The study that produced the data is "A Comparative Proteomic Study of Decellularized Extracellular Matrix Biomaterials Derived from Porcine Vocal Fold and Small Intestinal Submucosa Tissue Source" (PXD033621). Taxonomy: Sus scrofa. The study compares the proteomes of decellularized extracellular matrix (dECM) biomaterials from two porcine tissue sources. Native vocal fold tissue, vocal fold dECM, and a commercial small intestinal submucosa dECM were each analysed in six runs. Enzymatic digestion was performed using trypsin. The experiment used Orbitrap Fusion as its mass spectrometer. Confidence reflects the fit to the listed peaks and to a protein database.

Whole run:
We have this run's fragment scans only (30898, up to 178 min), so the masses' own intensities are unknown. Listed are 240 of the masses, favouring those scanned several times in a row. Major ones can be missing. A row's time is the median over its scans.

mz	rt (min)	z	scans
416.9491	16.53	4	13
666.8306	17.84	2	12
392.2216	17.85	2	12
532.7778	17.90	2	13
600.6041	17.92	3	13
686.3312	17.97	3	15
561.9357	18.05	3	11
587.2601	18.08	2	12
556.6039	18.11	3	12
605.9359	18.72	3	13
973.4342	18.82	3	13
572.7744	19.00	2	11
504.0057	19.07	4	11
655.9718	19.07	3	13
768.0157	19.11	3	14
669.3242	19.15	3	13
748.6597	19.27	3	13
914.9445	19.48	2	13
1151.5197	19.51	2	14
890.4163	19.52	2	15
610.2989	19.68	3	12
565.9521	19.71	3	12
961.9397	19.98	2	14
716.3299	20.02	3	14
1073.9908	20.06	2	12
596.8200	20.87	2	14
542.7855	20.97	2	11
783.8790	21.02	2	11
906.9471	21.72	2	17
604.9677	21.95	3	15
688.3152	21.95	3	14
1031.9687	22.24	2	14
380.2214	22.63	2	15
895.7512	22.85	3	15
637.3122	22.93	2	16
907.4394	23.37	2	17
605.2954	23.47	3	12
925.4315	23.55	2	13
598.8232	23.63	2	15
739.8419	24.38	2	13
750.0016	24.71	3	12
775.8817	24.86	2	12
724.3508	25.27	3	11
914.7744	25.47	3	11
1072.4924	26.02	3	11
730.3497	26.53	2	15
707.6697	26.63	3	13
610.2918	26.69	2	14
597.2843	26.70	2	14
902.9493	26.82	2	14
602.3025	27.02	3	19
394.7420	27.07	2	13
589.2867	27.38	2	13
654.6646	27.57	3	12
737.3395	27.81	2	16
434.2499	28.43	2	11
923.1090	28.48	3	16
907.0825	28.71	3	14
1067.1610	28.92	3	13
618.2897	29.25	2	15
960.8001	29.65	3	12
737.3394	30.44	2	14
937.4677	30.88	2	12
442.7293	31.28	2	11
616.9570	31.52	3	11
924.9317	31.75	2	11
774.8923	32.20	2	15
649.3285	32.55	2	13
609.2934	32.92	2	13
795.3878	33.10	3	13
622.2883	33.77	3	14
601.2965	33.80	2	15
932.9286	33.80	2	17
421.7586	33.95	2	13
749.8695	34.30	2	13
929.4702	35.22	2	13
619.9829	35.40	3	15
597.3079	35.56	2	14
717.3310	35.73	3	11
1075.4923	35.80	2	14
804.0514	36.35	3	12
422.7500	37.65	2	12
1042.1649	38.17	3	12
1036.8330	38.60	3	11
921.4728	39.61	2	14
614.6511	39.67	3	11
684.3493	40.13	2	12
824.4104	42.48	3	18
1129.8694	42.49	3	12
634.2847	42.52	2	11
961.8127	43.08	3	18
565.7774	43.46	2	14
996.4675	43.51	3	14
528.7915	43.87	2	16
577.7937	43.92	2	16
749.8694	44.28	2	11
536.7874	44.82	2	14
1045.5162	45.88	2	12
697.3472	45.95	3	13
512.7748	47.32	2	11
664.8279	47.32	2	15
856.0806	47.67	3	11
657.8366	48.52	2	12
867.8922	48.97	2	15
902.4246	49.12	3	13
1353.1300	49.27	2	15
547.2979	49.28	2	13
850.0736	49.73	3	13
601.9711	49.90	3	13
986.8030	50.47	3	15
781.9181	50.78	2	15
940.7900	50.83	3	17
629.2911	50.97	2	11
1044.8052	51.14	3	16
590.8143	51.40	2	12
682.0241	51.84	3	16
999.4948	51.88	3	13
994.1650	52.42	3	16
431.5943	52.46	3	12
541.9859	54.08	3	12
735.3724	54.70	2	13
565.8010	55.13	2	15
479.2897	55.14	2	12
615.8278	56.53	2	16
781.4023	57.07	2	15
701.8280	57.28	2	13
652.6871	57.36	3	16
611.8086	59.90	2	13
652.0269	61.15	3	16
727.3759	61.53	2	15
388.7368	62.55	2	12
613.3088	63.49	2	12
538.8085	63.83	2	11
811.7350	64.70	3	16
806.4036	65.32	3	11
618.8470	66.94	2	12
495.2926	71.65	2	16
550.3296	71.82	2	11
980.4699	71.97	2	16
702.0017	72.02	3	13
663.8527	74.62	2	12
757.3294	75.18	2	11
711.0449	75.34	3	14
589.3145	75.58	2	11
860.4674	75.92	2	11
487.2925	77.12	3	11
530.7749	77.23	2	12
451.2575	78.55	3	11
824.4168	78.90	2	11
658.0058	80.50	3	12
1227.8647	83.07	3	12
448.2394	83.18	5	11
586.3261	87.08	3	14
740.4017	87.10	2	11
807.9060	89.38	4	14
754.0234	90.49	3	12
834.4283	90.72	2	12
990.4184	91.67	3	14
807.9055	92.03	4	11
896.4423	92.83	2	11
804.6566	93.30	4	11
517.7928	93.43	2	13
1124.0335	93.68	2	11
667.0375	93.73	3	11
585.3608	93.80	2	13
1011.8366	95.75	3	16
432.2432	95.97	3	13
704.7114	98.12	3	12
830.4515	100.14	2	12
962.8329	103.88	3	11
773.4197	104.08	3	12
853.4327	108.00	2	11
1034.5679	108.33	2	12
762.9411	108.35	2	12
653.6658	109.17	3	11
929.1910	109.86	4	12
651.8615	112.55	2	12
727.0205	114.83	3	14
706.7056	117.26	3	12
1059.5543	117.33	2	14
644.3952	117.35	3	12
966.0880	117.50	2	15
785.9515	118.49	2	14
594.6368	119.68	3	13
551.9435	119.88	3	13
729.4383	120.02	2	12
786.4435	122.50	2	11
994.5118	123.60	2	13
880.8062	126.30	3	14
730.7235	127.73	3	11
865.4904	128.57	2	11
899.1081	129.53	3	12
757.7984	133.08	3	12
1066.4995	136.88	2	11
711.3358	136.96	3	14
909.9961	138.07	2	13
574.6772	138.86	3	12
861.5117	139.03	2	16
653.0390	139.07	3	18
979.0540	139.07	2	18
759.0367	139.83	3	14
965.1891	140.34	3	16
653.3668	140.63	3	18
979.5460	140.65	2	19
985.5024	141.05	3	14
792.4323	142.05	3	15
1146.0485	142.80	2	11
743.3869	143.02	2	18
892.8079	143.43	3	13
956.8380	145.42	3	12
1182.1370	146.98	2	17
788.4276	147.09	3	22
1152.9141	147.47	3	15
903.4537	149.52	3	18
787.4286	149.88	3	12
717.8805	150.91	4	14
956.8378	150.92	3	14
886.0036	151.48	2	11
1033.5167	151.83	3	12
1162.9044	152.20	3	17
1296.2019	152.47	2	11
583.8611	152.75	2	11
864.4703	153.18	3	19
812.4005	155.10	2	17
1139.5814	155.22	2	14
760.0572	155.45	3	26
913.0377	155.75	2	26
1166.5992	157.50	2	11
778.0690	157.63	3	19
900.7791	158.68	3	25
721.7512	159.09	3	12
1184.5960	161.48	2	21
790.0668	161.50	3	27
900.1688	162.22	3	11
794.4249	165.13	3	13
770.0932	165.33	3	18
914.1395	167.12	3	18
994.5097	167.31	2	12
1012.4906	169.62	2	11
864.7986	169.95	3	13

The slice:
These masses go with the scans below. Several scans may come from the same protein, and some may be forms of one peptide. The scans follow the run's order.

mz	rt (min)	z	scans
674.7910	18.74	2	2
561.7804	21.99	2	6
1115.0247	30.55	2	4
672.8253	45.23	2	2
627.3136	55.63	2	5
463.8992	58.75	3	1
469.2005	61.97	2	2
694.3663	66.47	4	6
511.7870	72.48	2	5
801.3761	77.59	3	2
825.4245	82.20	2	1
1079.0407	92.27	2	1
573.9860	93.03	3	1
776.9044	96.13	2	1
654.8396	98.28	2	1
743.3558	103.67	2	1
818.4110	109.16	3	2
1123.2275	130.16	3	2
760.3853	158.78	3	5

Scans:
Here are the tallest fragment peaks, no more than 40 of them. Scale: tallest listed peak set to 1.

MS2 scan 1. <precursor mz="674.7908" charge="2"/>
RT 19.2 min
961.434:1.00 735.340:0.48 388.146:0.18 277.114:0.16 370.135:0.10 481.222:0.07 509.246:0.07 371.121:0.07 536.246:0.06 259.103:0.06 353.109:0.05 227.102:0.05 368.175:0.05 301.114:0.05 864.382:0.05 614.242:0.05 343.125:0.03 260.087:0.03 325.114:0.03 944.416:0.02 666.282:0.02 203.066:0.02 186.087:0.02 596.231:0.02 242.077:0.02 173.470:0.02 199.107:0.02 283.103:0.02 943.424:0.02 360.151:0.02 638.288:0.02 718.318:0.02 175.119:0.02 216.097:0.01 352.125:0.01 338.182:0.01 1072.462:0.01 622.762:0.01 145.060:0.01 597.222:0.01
Peaks accounted for:
m/z 175.119: y1
m/z 186.087: int. GQ
m/z 199.107: int. PE-28
m/z 203.066: b2
m/z 227.102: int. PE
m/z 242.077: b3-18
m/z 260.087: b3
m/z 301.114: int. N[Deamidated]GQ
m/z 338.182: y2
m/z 360.151: a4
m/z 368.175: y6^2+
m/z 370.135: b4-18
m/z 371.121: b4-17
m/z 388.146: b4
m/z 481.222: y8^2+
m/z 509.246: y4
m/z 536.246: y9-18^2+
m/z 596.231: b6-18
m/z 614.242: b6
m/z 622.762: y11-17^2+
m/z 638.288: y5
m/z 666.282: p-17^2+
m/z 718.318: y6-17
m/z 735.340: y6
m/z 864.382: y7
m/z 943.424: y8-18
m/z 944.416: y8-17
m/z 961.434: y8
m/z 1072.462: y9-17
Interpretation: SN[Deamidated]GQPEPEGNYR (confident, 98%)
Source protein: IgG heavy chain (IGHG, L8B0R9)

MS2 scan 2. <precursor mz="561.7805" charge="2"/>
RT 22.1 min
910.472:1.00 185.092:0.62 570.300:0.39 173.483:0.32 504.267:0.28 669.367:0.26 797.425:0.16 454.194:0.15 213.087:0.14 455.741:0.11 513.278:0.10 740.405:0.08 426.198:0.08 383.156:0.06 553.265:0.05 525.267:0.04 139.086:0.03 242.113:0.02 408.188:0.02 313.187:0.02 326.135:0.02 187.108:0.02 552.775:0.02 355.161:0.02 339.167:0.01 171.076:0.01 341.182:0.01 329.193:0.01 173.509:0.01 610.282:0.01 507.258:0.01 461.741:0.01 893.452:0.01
Peaks accounted for: none made
Interpretation: unknown

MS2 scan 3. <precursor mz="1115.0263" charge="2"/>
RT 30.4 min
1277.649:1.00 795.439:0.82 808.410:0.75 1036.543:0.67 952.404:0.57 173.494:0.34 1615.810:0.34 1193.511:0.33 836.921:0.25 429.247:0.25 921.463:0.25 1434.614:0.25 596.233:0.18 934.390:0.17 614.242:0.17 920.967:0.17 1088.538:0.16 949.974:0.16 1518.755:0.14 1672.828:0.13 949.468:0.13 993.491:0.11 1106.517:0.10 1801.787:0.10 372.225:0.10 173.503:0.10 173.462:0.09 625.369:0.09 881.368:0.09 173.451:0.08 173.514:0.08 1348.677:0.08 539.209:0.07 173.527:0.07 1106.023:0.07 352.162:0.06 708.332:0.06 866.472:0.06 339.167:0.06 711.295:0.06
Peaks accounted for: none made
Interpretation: unassigned

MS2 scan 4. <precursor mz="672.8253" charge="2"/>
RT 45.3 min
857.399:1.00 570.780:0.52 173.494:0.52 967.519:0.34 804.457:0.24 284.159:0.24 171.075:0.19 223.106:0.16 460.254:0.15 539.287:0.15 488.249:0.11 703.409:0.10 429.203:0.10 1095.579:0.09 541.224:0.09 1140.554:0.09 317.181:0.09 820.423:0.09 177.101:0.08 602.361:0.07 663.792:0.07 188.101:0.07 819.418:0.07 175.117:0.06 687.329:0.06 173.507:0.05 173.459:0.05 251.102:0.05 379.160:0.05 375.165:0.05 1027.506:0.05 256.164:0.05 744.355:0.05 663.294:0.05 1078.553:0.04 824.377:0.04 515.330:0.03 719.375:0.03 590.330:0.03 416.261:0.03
Peaks accounted for: none made
Interpretation: no peptide assigned

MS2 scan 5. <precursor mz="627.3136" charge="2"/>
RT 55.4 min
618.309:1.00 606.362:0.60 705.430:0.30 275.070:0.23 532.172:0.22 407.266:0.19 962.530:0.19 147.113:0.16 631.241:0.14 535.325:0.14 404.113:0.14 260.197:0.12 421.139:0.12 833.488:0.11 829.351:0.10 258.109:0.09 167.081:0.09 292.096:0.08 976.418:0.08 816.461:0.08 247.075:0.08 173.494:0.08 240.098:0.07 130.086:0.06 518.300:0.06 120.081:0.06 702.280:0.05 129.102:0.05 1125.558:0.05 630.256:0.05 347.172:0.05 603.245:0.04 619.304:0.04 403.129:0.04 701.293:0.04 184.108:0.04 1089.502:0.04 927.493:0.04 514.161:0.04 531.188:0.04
Peaks accounted for:
m/z 120.081: imm. F
m/z 129.102: y1-18
m/z 130.086: y1-17
m/z 147.113: y1
m/z 240.098: int. EQ-18
m/z 258.109: int. EQ
m/z 260.197: y2
m/z 275.070: b2-17
m/z 292.096: b2
m/z 347.172: int. AQF
m/z 403.129: b3-18
m/z 404.113: b3-17
m/z 407.266: y3
m/z 421.139: b3
m/z 518.300: y4-17
m/z 531.188: b4-18
m/z 532.172: b4-17
m/z 535.325: y4
m/z 606.362: y5
m/z 618.309: p-18^2+
m/z 630.256: b5-18
m/z 631.241: b5-17
m/z 701.293: b6-18
m/z 702.280: b6-17
m/z 705.430: y6
m/z 816.461: y7-17
m/z 829.351: b7-18
m/z 833.488: y7
m/z 962.530: y8
m/z 976.418: b8-18
m/z 1089.502: b9-18
m/z 1125.558: y9
Interpretation: QM[Dioxidation]EQVAQFLK (fairly confident, 90%)
Source protein: Transgelin (TAGLN, A0A8D0K2G7)

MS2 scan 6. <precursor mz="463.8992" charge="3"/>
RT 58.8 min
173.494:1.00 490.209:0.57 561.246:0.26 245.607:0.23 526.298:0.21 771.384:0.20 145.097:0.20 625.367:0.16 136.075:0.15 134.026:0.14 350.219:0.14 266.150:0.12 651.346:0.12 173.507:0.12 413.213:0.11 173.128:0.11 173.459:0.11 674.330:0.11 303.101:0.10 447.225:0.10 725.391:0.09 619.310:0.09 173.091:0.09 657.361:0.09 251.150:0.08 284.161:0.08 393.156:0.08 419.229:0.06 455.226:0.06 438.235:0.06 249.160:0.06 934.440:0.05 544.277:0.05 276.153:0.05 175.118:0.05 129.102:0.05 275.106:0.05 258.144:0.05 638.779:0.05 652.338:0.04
Peaks accounted for:
m/z 136.075: imm. Y
m/z 145.097: a2
m/z 173.091: b2
m/z 175.118: y1
m/z 245.607: y4^2+
m/z 266.150: int. PSV-18
m/z 284.161: int. PSV
m/z 393.156: y3
m/z 438.235: b5-18
m/z 447.225: int. PSVY
m/z 490.209: y4
m/z 544.277: int. PSVYP
m/z 561.246: y5
m/z 619.310: b6
m/z 657.361: int. PSVYPL
m/z 674.330: y6
m/z 771.384: y7
m/z 934.440: y8
Interpretation: TAPSVYPLAPC[Carboxymethyl]GR (confident, 99%)
Source protein: IgG heavy chain (IGHG, L8B0R9)

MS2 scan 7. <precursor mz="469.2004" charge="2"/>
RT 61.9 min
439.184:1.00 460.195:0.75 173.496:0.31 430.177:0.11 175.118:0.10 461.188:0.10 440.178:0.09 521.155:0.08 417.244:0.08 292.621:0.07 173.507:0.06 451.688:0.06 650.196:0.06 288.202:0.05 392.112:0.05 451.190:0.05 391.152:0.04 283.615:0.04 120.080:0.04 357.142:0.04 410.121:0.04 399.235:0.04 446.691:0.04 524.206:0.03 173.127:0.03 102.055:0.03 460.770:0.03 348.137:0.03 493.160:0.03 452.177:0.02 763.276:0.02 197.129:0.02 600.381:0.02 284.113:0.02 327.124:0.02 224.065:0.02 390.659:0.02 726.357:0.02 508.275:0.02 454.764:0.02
Peaks accounted for:
m/z 102.055: a1
m/z 175.118: y1
m/z 288.202: y2
m/z 392.112: b3
m/z 399.235: y3-18
m/z 417.244: y3
m/z 460.195: p-18^2+
m/z 493.160: a4
m/z 521.155: b4
m/z 650.196: b5
m/z 763.276: b6
Interpretation: EDM[Oxidation]EEIR (fairly confident, 90%)
Source protein: Olfactomedin-like domain-containing protein (A0A8D0WIH6)

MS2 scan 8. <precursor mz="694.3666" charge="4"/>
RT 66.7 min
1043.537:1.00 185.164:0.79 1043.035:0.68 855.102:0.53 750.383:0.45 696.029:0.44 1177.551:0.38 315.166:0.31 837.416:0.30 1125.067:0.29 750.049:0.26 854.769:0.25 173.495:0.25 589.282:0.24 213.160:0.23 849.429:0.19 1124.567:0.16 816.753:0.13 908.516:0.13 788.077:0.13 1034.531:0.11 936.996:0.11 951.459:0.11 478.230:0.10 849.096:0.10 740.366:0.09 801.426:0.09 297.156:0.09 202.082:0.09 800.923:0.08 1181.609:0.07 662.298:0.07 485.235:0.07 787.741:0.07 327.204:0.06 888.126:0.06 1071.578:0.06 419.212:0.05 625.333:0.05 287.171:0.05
Peaks accounted for:
m/z 185.164: a2
m/z 202.082: int. NS
m/z 213.160: b2
m/z 297.156: int. NSL-18
m/z 315.166: int. NSL
m/z 327.204: b3
m/z 419.212: y7^2+
m/z 478.230: int. NSLY
m/z 485.235: int. PDGSK
m/z 589.282: y10^2+
m/z 740.366: y6
m/z 750.049: y20^3+
m/z 750.383: y20^3+ isotope
m/z 787.741: y21^3+
m/z 788.077: y21^3+ isotope
m/z 800.923: y14^2+
m/z 801.426: y14^2+ isotope
m/z 816.753: y22^3+
m/z 837.416: y7
m/z 854.769: y23^3+
m/z 855.102: y23^3+ isotope
m/z 936.996: y17^2+
m/z 951.459: y8
m/z 1034.531: y19-17^2+
m/z 1043.035: y19^2+
m/z 1043.537: y19^2+ isotope
m/z 1124.567: y20^2+
m/z 1125.067: y20^2+ isotope
m/z 1177.551: y10
Interpretation: LVNSLYPDGSKPVKVPENPP[Oxidation]SM[Oxidation]VFK (doubtful, 35%); alternatively something unlisted (leaning, 65%)
Source protein: Transgelin (TAGLN, A0A8D0K2G7), if the peptide is right

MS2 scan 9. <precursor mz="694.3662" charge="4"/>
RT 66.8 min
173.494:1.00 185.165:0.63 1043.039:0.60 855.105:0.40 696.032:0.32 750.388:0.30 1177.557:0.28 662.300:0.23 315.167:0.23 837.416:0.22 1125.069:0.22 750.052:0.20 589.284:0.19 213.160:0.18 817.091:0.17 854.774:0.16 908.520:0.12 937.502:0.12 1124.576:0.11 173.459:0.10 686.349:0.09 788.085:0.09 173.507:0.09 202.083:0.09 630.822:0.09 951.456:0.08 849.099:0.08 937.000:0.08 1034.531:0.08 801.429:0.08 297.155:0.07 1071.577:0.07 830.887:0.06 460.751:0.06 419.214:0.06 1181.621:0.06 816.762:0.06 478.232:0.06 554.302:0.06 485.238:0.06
Peaks accounted for:
m/z 185.165: a2
m/z 202.083: int. NS
m/z 213.160: b2
m/z 297.155: int. NSL-18
m/z 315.167: int. NSL
m/z 419.214: y7^2+
m/z 478.232: int. NSLY
m/z 485.238: int. PDGSK
m/z 589.284: y10^2+
m/z 750.052: y20^3+
m/z 750.388: y20^3+ isotope
m/z 816.762: y22^3+
m/z 817.091: y22^3+ isotope
m/z 837.416: y7
m/z 854.774: y23^3+
m/z 855.105: y23^3+ isotope
m/z 937.000: y17^2+
m/z 937.502: y17^2+ isotope
m/z 951.456: y8
m/z 1034.531: y19-17^2+
m/z 1043.039: y19^2+
m/z 1124.576: y20^2+
m/z 1125.069: y20^2+ isotope
m/z 1177.557: y10
Interpretation: LVNSLYPDGSKPVKVPENPPSM[Dioxidation]VFK (doubtful, 35%); alternatively something unlisted (leaning, 65%)
Source protein: Transgelin (TAGLN, A0A8D0K2G7), if the peptide is right

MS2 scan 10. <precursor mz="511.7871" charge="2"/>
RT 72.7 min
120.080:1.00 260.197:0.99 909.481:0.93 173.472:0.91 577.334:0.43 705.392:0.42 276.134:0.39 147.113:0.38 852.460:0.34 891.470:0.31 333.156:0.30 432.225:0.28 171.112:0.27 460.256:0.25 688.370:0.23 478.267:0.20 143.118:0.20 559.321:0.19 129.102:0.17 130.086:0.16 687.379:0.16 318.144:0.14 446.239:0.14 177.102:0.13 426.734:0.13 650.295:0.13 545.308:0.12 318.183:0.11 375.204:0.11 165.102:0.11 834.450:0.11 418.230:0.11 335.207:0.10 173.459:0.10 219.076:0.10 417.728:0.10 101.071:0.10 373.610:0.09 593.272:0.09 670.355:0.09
Peaks accounted for:
m/z 101.071: imm. Q
m/z 120.080: imm. F
m/z 129.102: y1-18
m/z 130.086: y1-17
m/z 143.118: a2
m/z 147.113: y1
m/z 171.112: b2
m/z 260.197: y2
m/z 276.134: int. FQ
m/z 318.144: int. VW[Dioxidation]
m/z 318.183: b3
m/z 333.156: int. GFQ
m/z 375.204: int. FQV
m/z 426.734: y6^2+
m/z 432.225: int. GFQV
m/z 446.239: b4
m/z 460.256: y3-18
m/z 478.267: y3
m/z 545.308: b5
m/z 559.321: y4-18
m/z 577.334: y4
m/z 593.272: int. FQVW[Dioxidation]
m/z 688.370: y5-17
m/z 705.392: y5
m/z 852.460: y6
m/z 909.481: y7
Interpretation: LGFQVW[Dioxidation]LK (fairly confident, 90%)
Source protein: Transgelin (TAGLN, A0A8D0K2G7)

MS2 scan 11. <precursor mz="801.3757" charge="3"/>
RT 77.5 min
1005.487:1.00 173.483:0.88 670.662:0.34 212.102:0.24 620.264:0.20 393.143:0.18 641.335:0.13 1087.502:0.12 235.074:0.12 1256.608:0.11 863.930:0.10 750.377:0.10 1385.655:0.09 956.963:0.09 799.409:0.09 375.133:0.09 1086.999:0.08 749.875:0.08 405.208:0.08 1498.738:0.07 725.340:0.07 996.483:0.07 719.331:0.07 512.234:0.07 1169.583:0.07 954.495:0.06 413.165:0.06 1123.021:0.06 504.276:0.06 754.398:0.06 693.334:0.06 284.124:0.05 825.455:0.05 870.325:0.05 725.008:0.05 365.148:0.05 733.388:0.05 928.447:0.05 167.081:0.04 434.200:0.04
Peaks accounted for:
m/z 212.102: b3-18
m/z 235.074: int. AM[Dioxidation]
m/z 284.124: int. PGE
m/z 365.148: a4
m/z 375.133: b4-18
m/z 393.143: b4
m/z 405.208: y3
m/z 413.165: int. PGEE
m/z 504.276: y4
m/z 512.234: int. PGEEV
m/z 641.335: y5
m/z 693.334: y12^2+
m/z 725.008: y19^3+
m/z 725.340: y19^3+ isotope
m/z 749.875: y13^2+
m/z 750.377: y13^2+ isotope
m/z 799.409: y14^2+
m/z 825.455: y7
m/z 863.930: y15^2+
m/z 928.447: y16^2+
m/z 954.495: y8
m/z 956.963: y17^2+
m/z 996.483: y18-18^2+
m/z 1005.487: y18^2+
m/z 1086.999: y19^2+
m/z 1087.502: y19^2+ isotope
m/z 1169.583: y10
m/z 1256.608: y11
m/z 1385.655: y12
m/z 1498.738: y13
Interpretation: GTAM[Dioxidation]PGEEVLESSQEALHVTER (fairly confident, 90%)
Source protein: Gremlin-1 (GREM1, A0A8D0UBV4)

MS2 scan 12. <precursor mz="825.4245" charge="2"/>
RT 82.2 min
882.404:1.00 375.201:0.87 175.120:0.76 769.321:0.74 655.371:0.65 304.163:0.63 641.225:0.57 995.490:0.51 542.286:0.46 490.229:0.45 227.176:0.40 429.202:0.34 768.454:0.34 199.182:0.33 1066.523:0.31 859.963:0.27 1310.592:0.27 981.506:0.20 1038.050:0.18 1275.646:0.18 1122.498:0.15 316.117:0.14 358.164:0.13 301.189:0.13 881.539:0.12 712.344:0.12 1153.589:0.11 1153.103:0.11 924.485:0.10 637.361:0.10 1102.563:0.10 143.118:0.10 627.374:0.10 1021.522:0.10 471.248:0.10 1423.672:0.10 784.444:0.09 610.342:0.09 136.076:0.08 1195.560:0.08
Peaks accounted for:
m/z 175.120: y1
m/z 199.182: a2
m/z 227.176: b2
m/z 304.163: y2
m/z 316.117: int. DEA
m/z 358.164: int. IDE
m/z 375.201: y3
m/z 429.202: int. IDEA
m/z 471.248: int. LIDE
m/z 490.229: y4
m/z 627.374: a6
m/z 637.361: b6-18
m/z 641.225: y5
m/z 655.371: b6
m/z 712.344: y12^2+
m/z 768.454: b7
m/z 769.321: y6
m/z 881.539: b8
m/z 882.404: y7
m/z 995.490: y8
m/z 1066.523: y9
m/z 1195.560: y10
m/z 1275.646: b11
m/z 1310.592: y11
m/z 1423.672: y12
Interpretation: LLIDEAILKC[Trioxidation]DAER (fairly confident, 90%)
Source protein: Serine--tRNA ligase, cytoplasmic (SARS1, A0A287BJI6)

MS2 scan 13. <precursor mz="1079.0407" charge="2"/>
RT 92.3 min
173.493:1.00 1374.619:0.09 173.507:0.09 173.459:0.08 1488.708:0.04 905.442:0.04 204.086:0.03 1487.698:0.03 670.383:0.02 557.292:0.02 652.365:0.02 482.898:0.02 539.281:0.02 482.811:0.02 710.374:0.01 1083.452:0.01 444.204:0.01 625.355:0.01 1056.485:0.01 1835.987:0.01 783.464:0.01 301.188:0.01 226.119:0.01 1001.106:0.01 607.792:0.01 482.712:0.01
Peaks accounted for:
m/z 301.188: y3
m/z 444.204: b5
m/z 539.281: b6-18
m/z 557.292: b6
m/z 652.365: b7-18
m/z 670.383: b7
m/z 783.464: b8
m/z 905.442: y9
m/z 1374.619: y13
m/z 1487.698: y14
m/z 1488.708: y14 isotope
Interpretation: SGLGELILPENEPGSSIM[Dioxidation]PGK (tentative, 40%); alternatively something unlisted (tentative, 60%)
Source protein: Fumarate hydratase, mitochondrial (FH, P10173), if the peptide is right

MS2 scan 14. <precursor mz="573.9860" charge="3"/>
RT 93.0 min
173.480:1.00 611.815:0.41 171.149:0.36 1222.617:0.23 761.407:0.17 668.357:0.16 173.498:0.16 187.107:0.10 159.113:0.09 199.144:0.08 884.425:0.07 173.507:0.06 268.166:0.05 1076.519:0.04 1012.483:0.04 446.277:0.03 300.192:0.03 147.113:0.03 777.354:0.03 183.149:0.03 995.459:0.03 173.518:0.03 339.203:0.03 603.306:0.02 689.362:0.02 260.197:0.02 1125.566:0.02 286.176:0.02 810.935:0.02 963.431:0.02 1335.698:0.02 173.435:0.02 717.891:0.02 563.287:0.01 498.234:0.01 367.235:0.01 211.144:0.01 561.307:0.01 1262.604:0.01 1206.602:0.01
Peaks accounted for:
m/z 159.113: y3^2+
m/z 171.149: a2
m/z 183.149: int. LP-28
m/z 187.107: y2-17
m/z 199.144: b2
m/z 211.144: int. LP
m/z 268.166: b3-18
m/z 286.176: b3
m/z 300.192: y3-17
m/z 339.203: int. PIQ
m/z 367.235: b4-18
m/z 498.234: y8-17^2+
m/z 563.287: y9^2+
m/z 603.306: y10-17^2+
m/z 611.815: y10^2+
m/z 668.357: y11^2+
m/z 717.891: y12^2+
m/z 761.407: y13^2+
m/z 810.935: y14^2+
m/z 884.425: y7
m/z 995.459: y8-17
m/z 1012.483: y8
m/z 1125.566: y9
m/z 1222.617: y10
m/z 1335.698: y11
Interpretation: VVSVLPIQHEDWLKG (confident, 99%)
Source protein: IgG heavy chain (IGHG, L8B0R9)

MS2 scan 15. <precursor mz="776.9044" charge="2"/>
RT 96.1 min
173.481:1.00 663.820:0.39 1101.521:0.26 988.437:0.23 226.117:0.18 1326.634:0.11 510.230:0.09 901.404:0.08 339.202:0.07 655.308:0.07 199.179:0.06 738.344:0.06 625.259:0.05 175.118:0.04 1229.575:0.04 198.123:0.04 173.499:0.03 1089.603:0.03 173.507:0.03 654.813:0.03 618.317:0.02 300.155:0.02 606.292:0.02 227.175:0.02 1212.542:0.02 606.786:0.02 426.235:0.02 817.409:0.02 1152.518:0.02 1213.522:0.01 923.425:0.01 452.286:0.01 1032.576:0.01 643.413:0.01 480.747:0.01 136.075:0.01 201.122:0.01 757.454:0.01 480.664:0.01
Peaks accounted for:
m/z 136.075: imm. Y
m/z 175.118: y1
m/z 198.123: int. PQ-28
m/z 199.179: a2
m/z 201.122: int. LS
m/z 226.117: int. PQ
m/z 227.175: b2
m/z 339.202: int. LPQ
m/z 426.235: int. PQLS
m/z 452.286: b4
m/z 510.230: y4
m/z 606.292: y10-18^2+
m/z 606.786: y10-17^2+
m/z 625.259: y5
m/z 654.813: y11-18^2+
m/z 655.308: y11-17^2+
m/z 663.820: y11^2+
m/z 738.344: y6
m/z 901.404: y7
m/z 988.437: y8
m/z 1101.521: y9
m/z 1212.542: y10-17
m/z 1229.575: y10
m/z 1326.634: y11
Interpretation: LLPQLSYLDGYDR (confident, 99%)
Source protein: Acidic leucine-rich nuclear phosphoprotein 32 family member (A0A8D0T8X4)

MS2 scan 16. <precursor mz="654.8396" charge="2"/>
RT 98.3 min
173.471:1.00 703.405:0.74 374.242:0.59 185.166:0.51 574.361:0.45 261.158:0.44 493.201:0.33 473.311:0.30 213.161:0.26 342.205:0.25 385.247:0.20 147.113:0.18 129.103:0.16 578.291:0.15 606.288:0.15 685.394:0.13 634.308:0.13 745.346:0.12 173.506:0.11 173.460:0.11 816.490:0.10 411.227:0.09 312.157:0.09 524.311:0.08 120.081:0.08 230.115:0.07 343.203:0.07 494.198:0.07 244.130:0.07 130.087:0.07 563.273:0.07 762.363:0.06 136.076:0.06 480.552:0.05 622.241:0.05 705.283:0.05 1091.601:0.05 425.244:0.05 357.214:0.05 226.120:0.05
Peaks accounted for:
m/z 129.103: y1-18
m/z 130.087: y1-17
m/z 147.113: y1
m/z 185.166: a2
m/z 213.161: b2
m/z 244.130: y2-17
m/z 261.158: y2
m/z 342.205: b3
m/z 343.203: y6-18^2+
m/z 357.214: y3-17
m/z 374.242: y3
m/z 473.311: y4
m/z 493.201: b4
m/z 574.361: y5
m/z 578.291: a5
m/z 606.288: b5
m/z 685.394: y6-18
m/z 703.405: y6
m/z 816.490: y7
Interpretation: LVEC[Trioxidation]LETVLNK (fairly confident, 90%)
Source protein: AP-2 complex subunit alpha (AP2A1, A0A4X1VX70)

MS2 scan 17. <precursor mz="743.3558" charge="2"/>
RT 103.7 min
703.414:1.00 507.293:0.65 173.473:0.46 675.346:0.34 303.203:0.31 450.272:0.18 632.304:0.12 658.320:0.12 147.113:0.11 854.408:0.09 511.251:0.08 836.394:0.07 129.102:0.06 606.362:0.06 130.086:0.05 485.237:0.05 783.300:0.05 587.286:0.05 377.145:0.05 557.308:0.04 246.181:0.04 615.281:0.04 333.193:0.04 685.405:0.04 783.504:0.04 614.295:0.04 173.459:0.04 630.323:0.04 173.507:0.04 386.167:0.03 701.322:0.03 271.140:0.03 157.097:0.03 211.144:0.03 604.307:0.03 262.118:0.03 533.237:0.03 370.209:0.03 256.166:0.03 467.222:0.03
Peaks accounted for:
m/z 129.102: a2
m/z 130.086: y1-17
m/z 147.113: y1
m/z 157.097: b2
m/z 246.181: y2
m/z 256.166: b3
m/z 262.118: int. GFG
m/z 271.140: int. GVN
m/z 303.203: y3
m/z 370.209: b4
m/z 377.145: int. NDF
m/z 386.167: int. GVND
m/z 450.272: y4
m/z 467.222: b5-18
m/z 485.237: b5
m/z 507.293: y5
m/z 557.308: int. PVGFGV
m/z 604.307: a6
m/z 606.362: y6
m/z 614.295: b6-18
m/z 615.281: b6-17
m/z 632.304: b6
m/z 703.414: y7
m/z 783.300: b7
m/z 854.408: y8
Interpretation: VGVNDFC[Trioxidation]PVGFGVK (fairly confident, 90%)
Source protein: Biglycan (Fragments) (BGN, Q9GKQ6)

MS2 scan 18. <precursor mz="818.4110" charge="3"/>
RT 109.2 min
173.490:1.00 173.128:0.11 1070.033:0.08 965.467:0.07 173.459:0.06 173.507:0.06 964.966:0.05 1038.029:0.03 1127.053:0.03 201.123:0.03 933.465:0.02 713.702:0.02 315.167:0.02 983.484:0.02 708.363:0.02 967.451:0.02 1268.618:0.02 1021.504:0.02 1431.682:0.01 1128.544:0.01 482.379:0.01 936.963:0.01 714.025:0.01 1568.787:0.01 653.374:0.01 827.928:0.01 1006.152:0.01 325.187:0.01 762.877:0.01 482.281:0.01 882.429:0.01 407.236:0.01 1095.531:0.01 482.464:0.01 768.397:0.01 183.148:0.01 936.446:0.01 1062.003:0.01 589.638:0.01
Peaks accounted for:
m/z 173.128: a2
m/z 201.123: b2
m/z 315.167: b3
m/z 325.187: int. INP
m/z 407.236: y3
m/z 653.374: y5
m/z 768.397: y6
m/z 882.429: y7
m/z 936.446: y16^2+
m/z 964.966: y17^2+
m/z 965.467: y8-18
m/z 983.484: y8
m/z 1021.504: y18^2+
m/z 1038.029: y19-64^2+
m/z 1070.033: y19^2+
m/z 1127.053: y20^2+
m/z 1268.618: y11
m/z 1431.682: y12
Interpretation: SINPLGGFVHYGEVTNDFVM[Oxidation]LK (confident, 99%)
Source protein: Large ribosomal subunit protein uL3 (RPL3, Q29293)

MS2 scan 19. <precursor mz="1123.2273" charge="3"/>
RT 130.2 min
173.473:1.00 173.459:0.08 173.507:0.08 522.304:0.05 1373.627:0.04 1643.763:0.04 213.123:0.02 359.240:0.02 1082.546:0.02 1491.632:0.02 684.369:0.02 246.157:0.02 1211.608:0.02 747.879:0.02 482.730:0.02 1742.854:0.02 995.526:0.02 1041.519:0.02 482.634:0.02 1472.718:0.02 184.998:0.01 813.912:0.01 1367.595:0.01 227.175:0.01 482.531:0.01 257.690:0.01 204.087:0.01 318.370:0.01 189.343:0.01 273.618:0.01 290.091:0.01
Peaks accounted for:
m/z 246.157: y2
m/z 359.240: y3
m/z 522.304: y4
m/z 684.369: b8
m/z 995.526: y9
m/z 1082.546: y10
m/z 1211.608: b13
m/z 1373.627: y12
m/z 1472.718: y13
m/z 1643.763: y15
m/z 1742.854: y16
Interpretation: AALSAGNVSPETIDSVIVGNVM[Dioxidation]QSSSDAIYLAR (tentative, 40%); alternatively something unlisted (tentative, 60%)
Source protein: Acetyl-CoA acyltransferase 2 (ACAA2, A0A8D0NUH5), if the peptide is right

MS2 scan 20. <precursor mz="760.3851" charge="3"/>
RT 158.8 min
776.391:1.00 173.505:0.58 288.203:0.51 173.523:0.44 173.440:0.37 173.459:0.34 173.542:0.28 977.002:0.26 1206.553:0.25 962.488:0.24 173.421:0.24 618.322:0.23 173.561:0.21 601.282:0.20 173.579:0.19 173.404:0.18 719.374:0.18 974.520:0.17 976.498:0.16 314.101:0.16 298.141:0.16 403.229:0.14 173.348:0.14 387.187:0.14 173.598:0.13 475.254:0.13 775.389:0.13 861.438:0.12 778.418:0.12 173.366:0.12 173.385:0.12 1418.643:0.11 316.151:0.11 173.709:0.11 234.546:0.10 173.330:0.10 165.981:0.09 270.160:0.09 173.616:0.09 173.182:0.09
Peaks accounted for: none made
Interpretation: unassigned

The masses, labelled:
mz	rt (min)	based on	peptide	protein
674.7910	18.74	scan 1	SN[Deamidated]GQPEPEGNYR	IGHG
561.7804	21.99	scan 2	unassigned	-
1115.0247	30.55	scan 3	unassigned	-
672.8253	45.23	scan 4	unassigned	-
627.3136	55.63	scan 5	QM[Dioxidation]EQVAQFLK	TAGLN
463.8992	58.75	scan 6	TAPSVYPLAPC[Carboxymethyl]GR	IGHG
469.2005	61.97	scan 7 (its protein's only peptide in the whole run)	EDM[Oxidation]EEIR	Olfactomedin-like domain-containing protein (A0A8D0WIH6) (rests on one peptide)
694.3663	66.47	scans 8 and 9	LVNSLYPDGSKPVKVPENPPSM[Dioxidation]VFK (only a guess)	TAGLN, if the peptide is right
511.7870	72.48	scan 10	LGFQVW[Dioxidation]LK	TAGLN
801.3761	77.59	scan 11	GTAM[Dioxidation]PGEEVLESSQEALHVTER	GREM1
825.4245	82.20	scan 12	LLIDEAILKC[Trioxidation]DAER	SARS1
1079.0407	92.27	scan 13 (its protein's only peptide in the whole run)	SGLGELILPENEPGSSIM[Dioxidation]PGK (only a guess)	FH, if the peptide is right (rests on one peptide)
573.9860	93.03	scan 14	VVSVLPIQHEDWLKG	IGHG
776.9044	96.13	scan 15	LLPQLSYLDGYDR	Acidic leucine-rich nuclear phosphoprotein 32 family member (A0A8D0T8X4)
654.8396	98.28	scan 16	LVEC[Trioxidation]LETVLNK	AP2A1
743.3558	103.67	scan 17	VGVNDFC[Trioxidation]PVGFGVK	BGN
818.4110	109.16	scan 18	SINPLGGFVHYGEVTNDFVM[Oxidation]LK	RPL3
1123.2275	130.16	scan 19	AALSAGNVSPETIDSVIVGNVM[Dioxidation]QSSSDAIYLAR (only a guess)	ACAA2, if the peptide is right
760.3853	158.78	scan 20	unassigned	-

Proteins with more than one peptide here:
- Scans 1, 6 and 14: 3 peptides of IgG heavy chain (IGHG, L8B0R9). These scans cover residues 135-147, 308-322 and 389-400 of its 455 residues.
- Scans 5 and 10: 2 peptides of Transgelin (TAGLN, A0A8D0K2G7). These scans cover residues 88-95 and 128-137 of its 239 residues. Scans 8 and 9 may belong here too.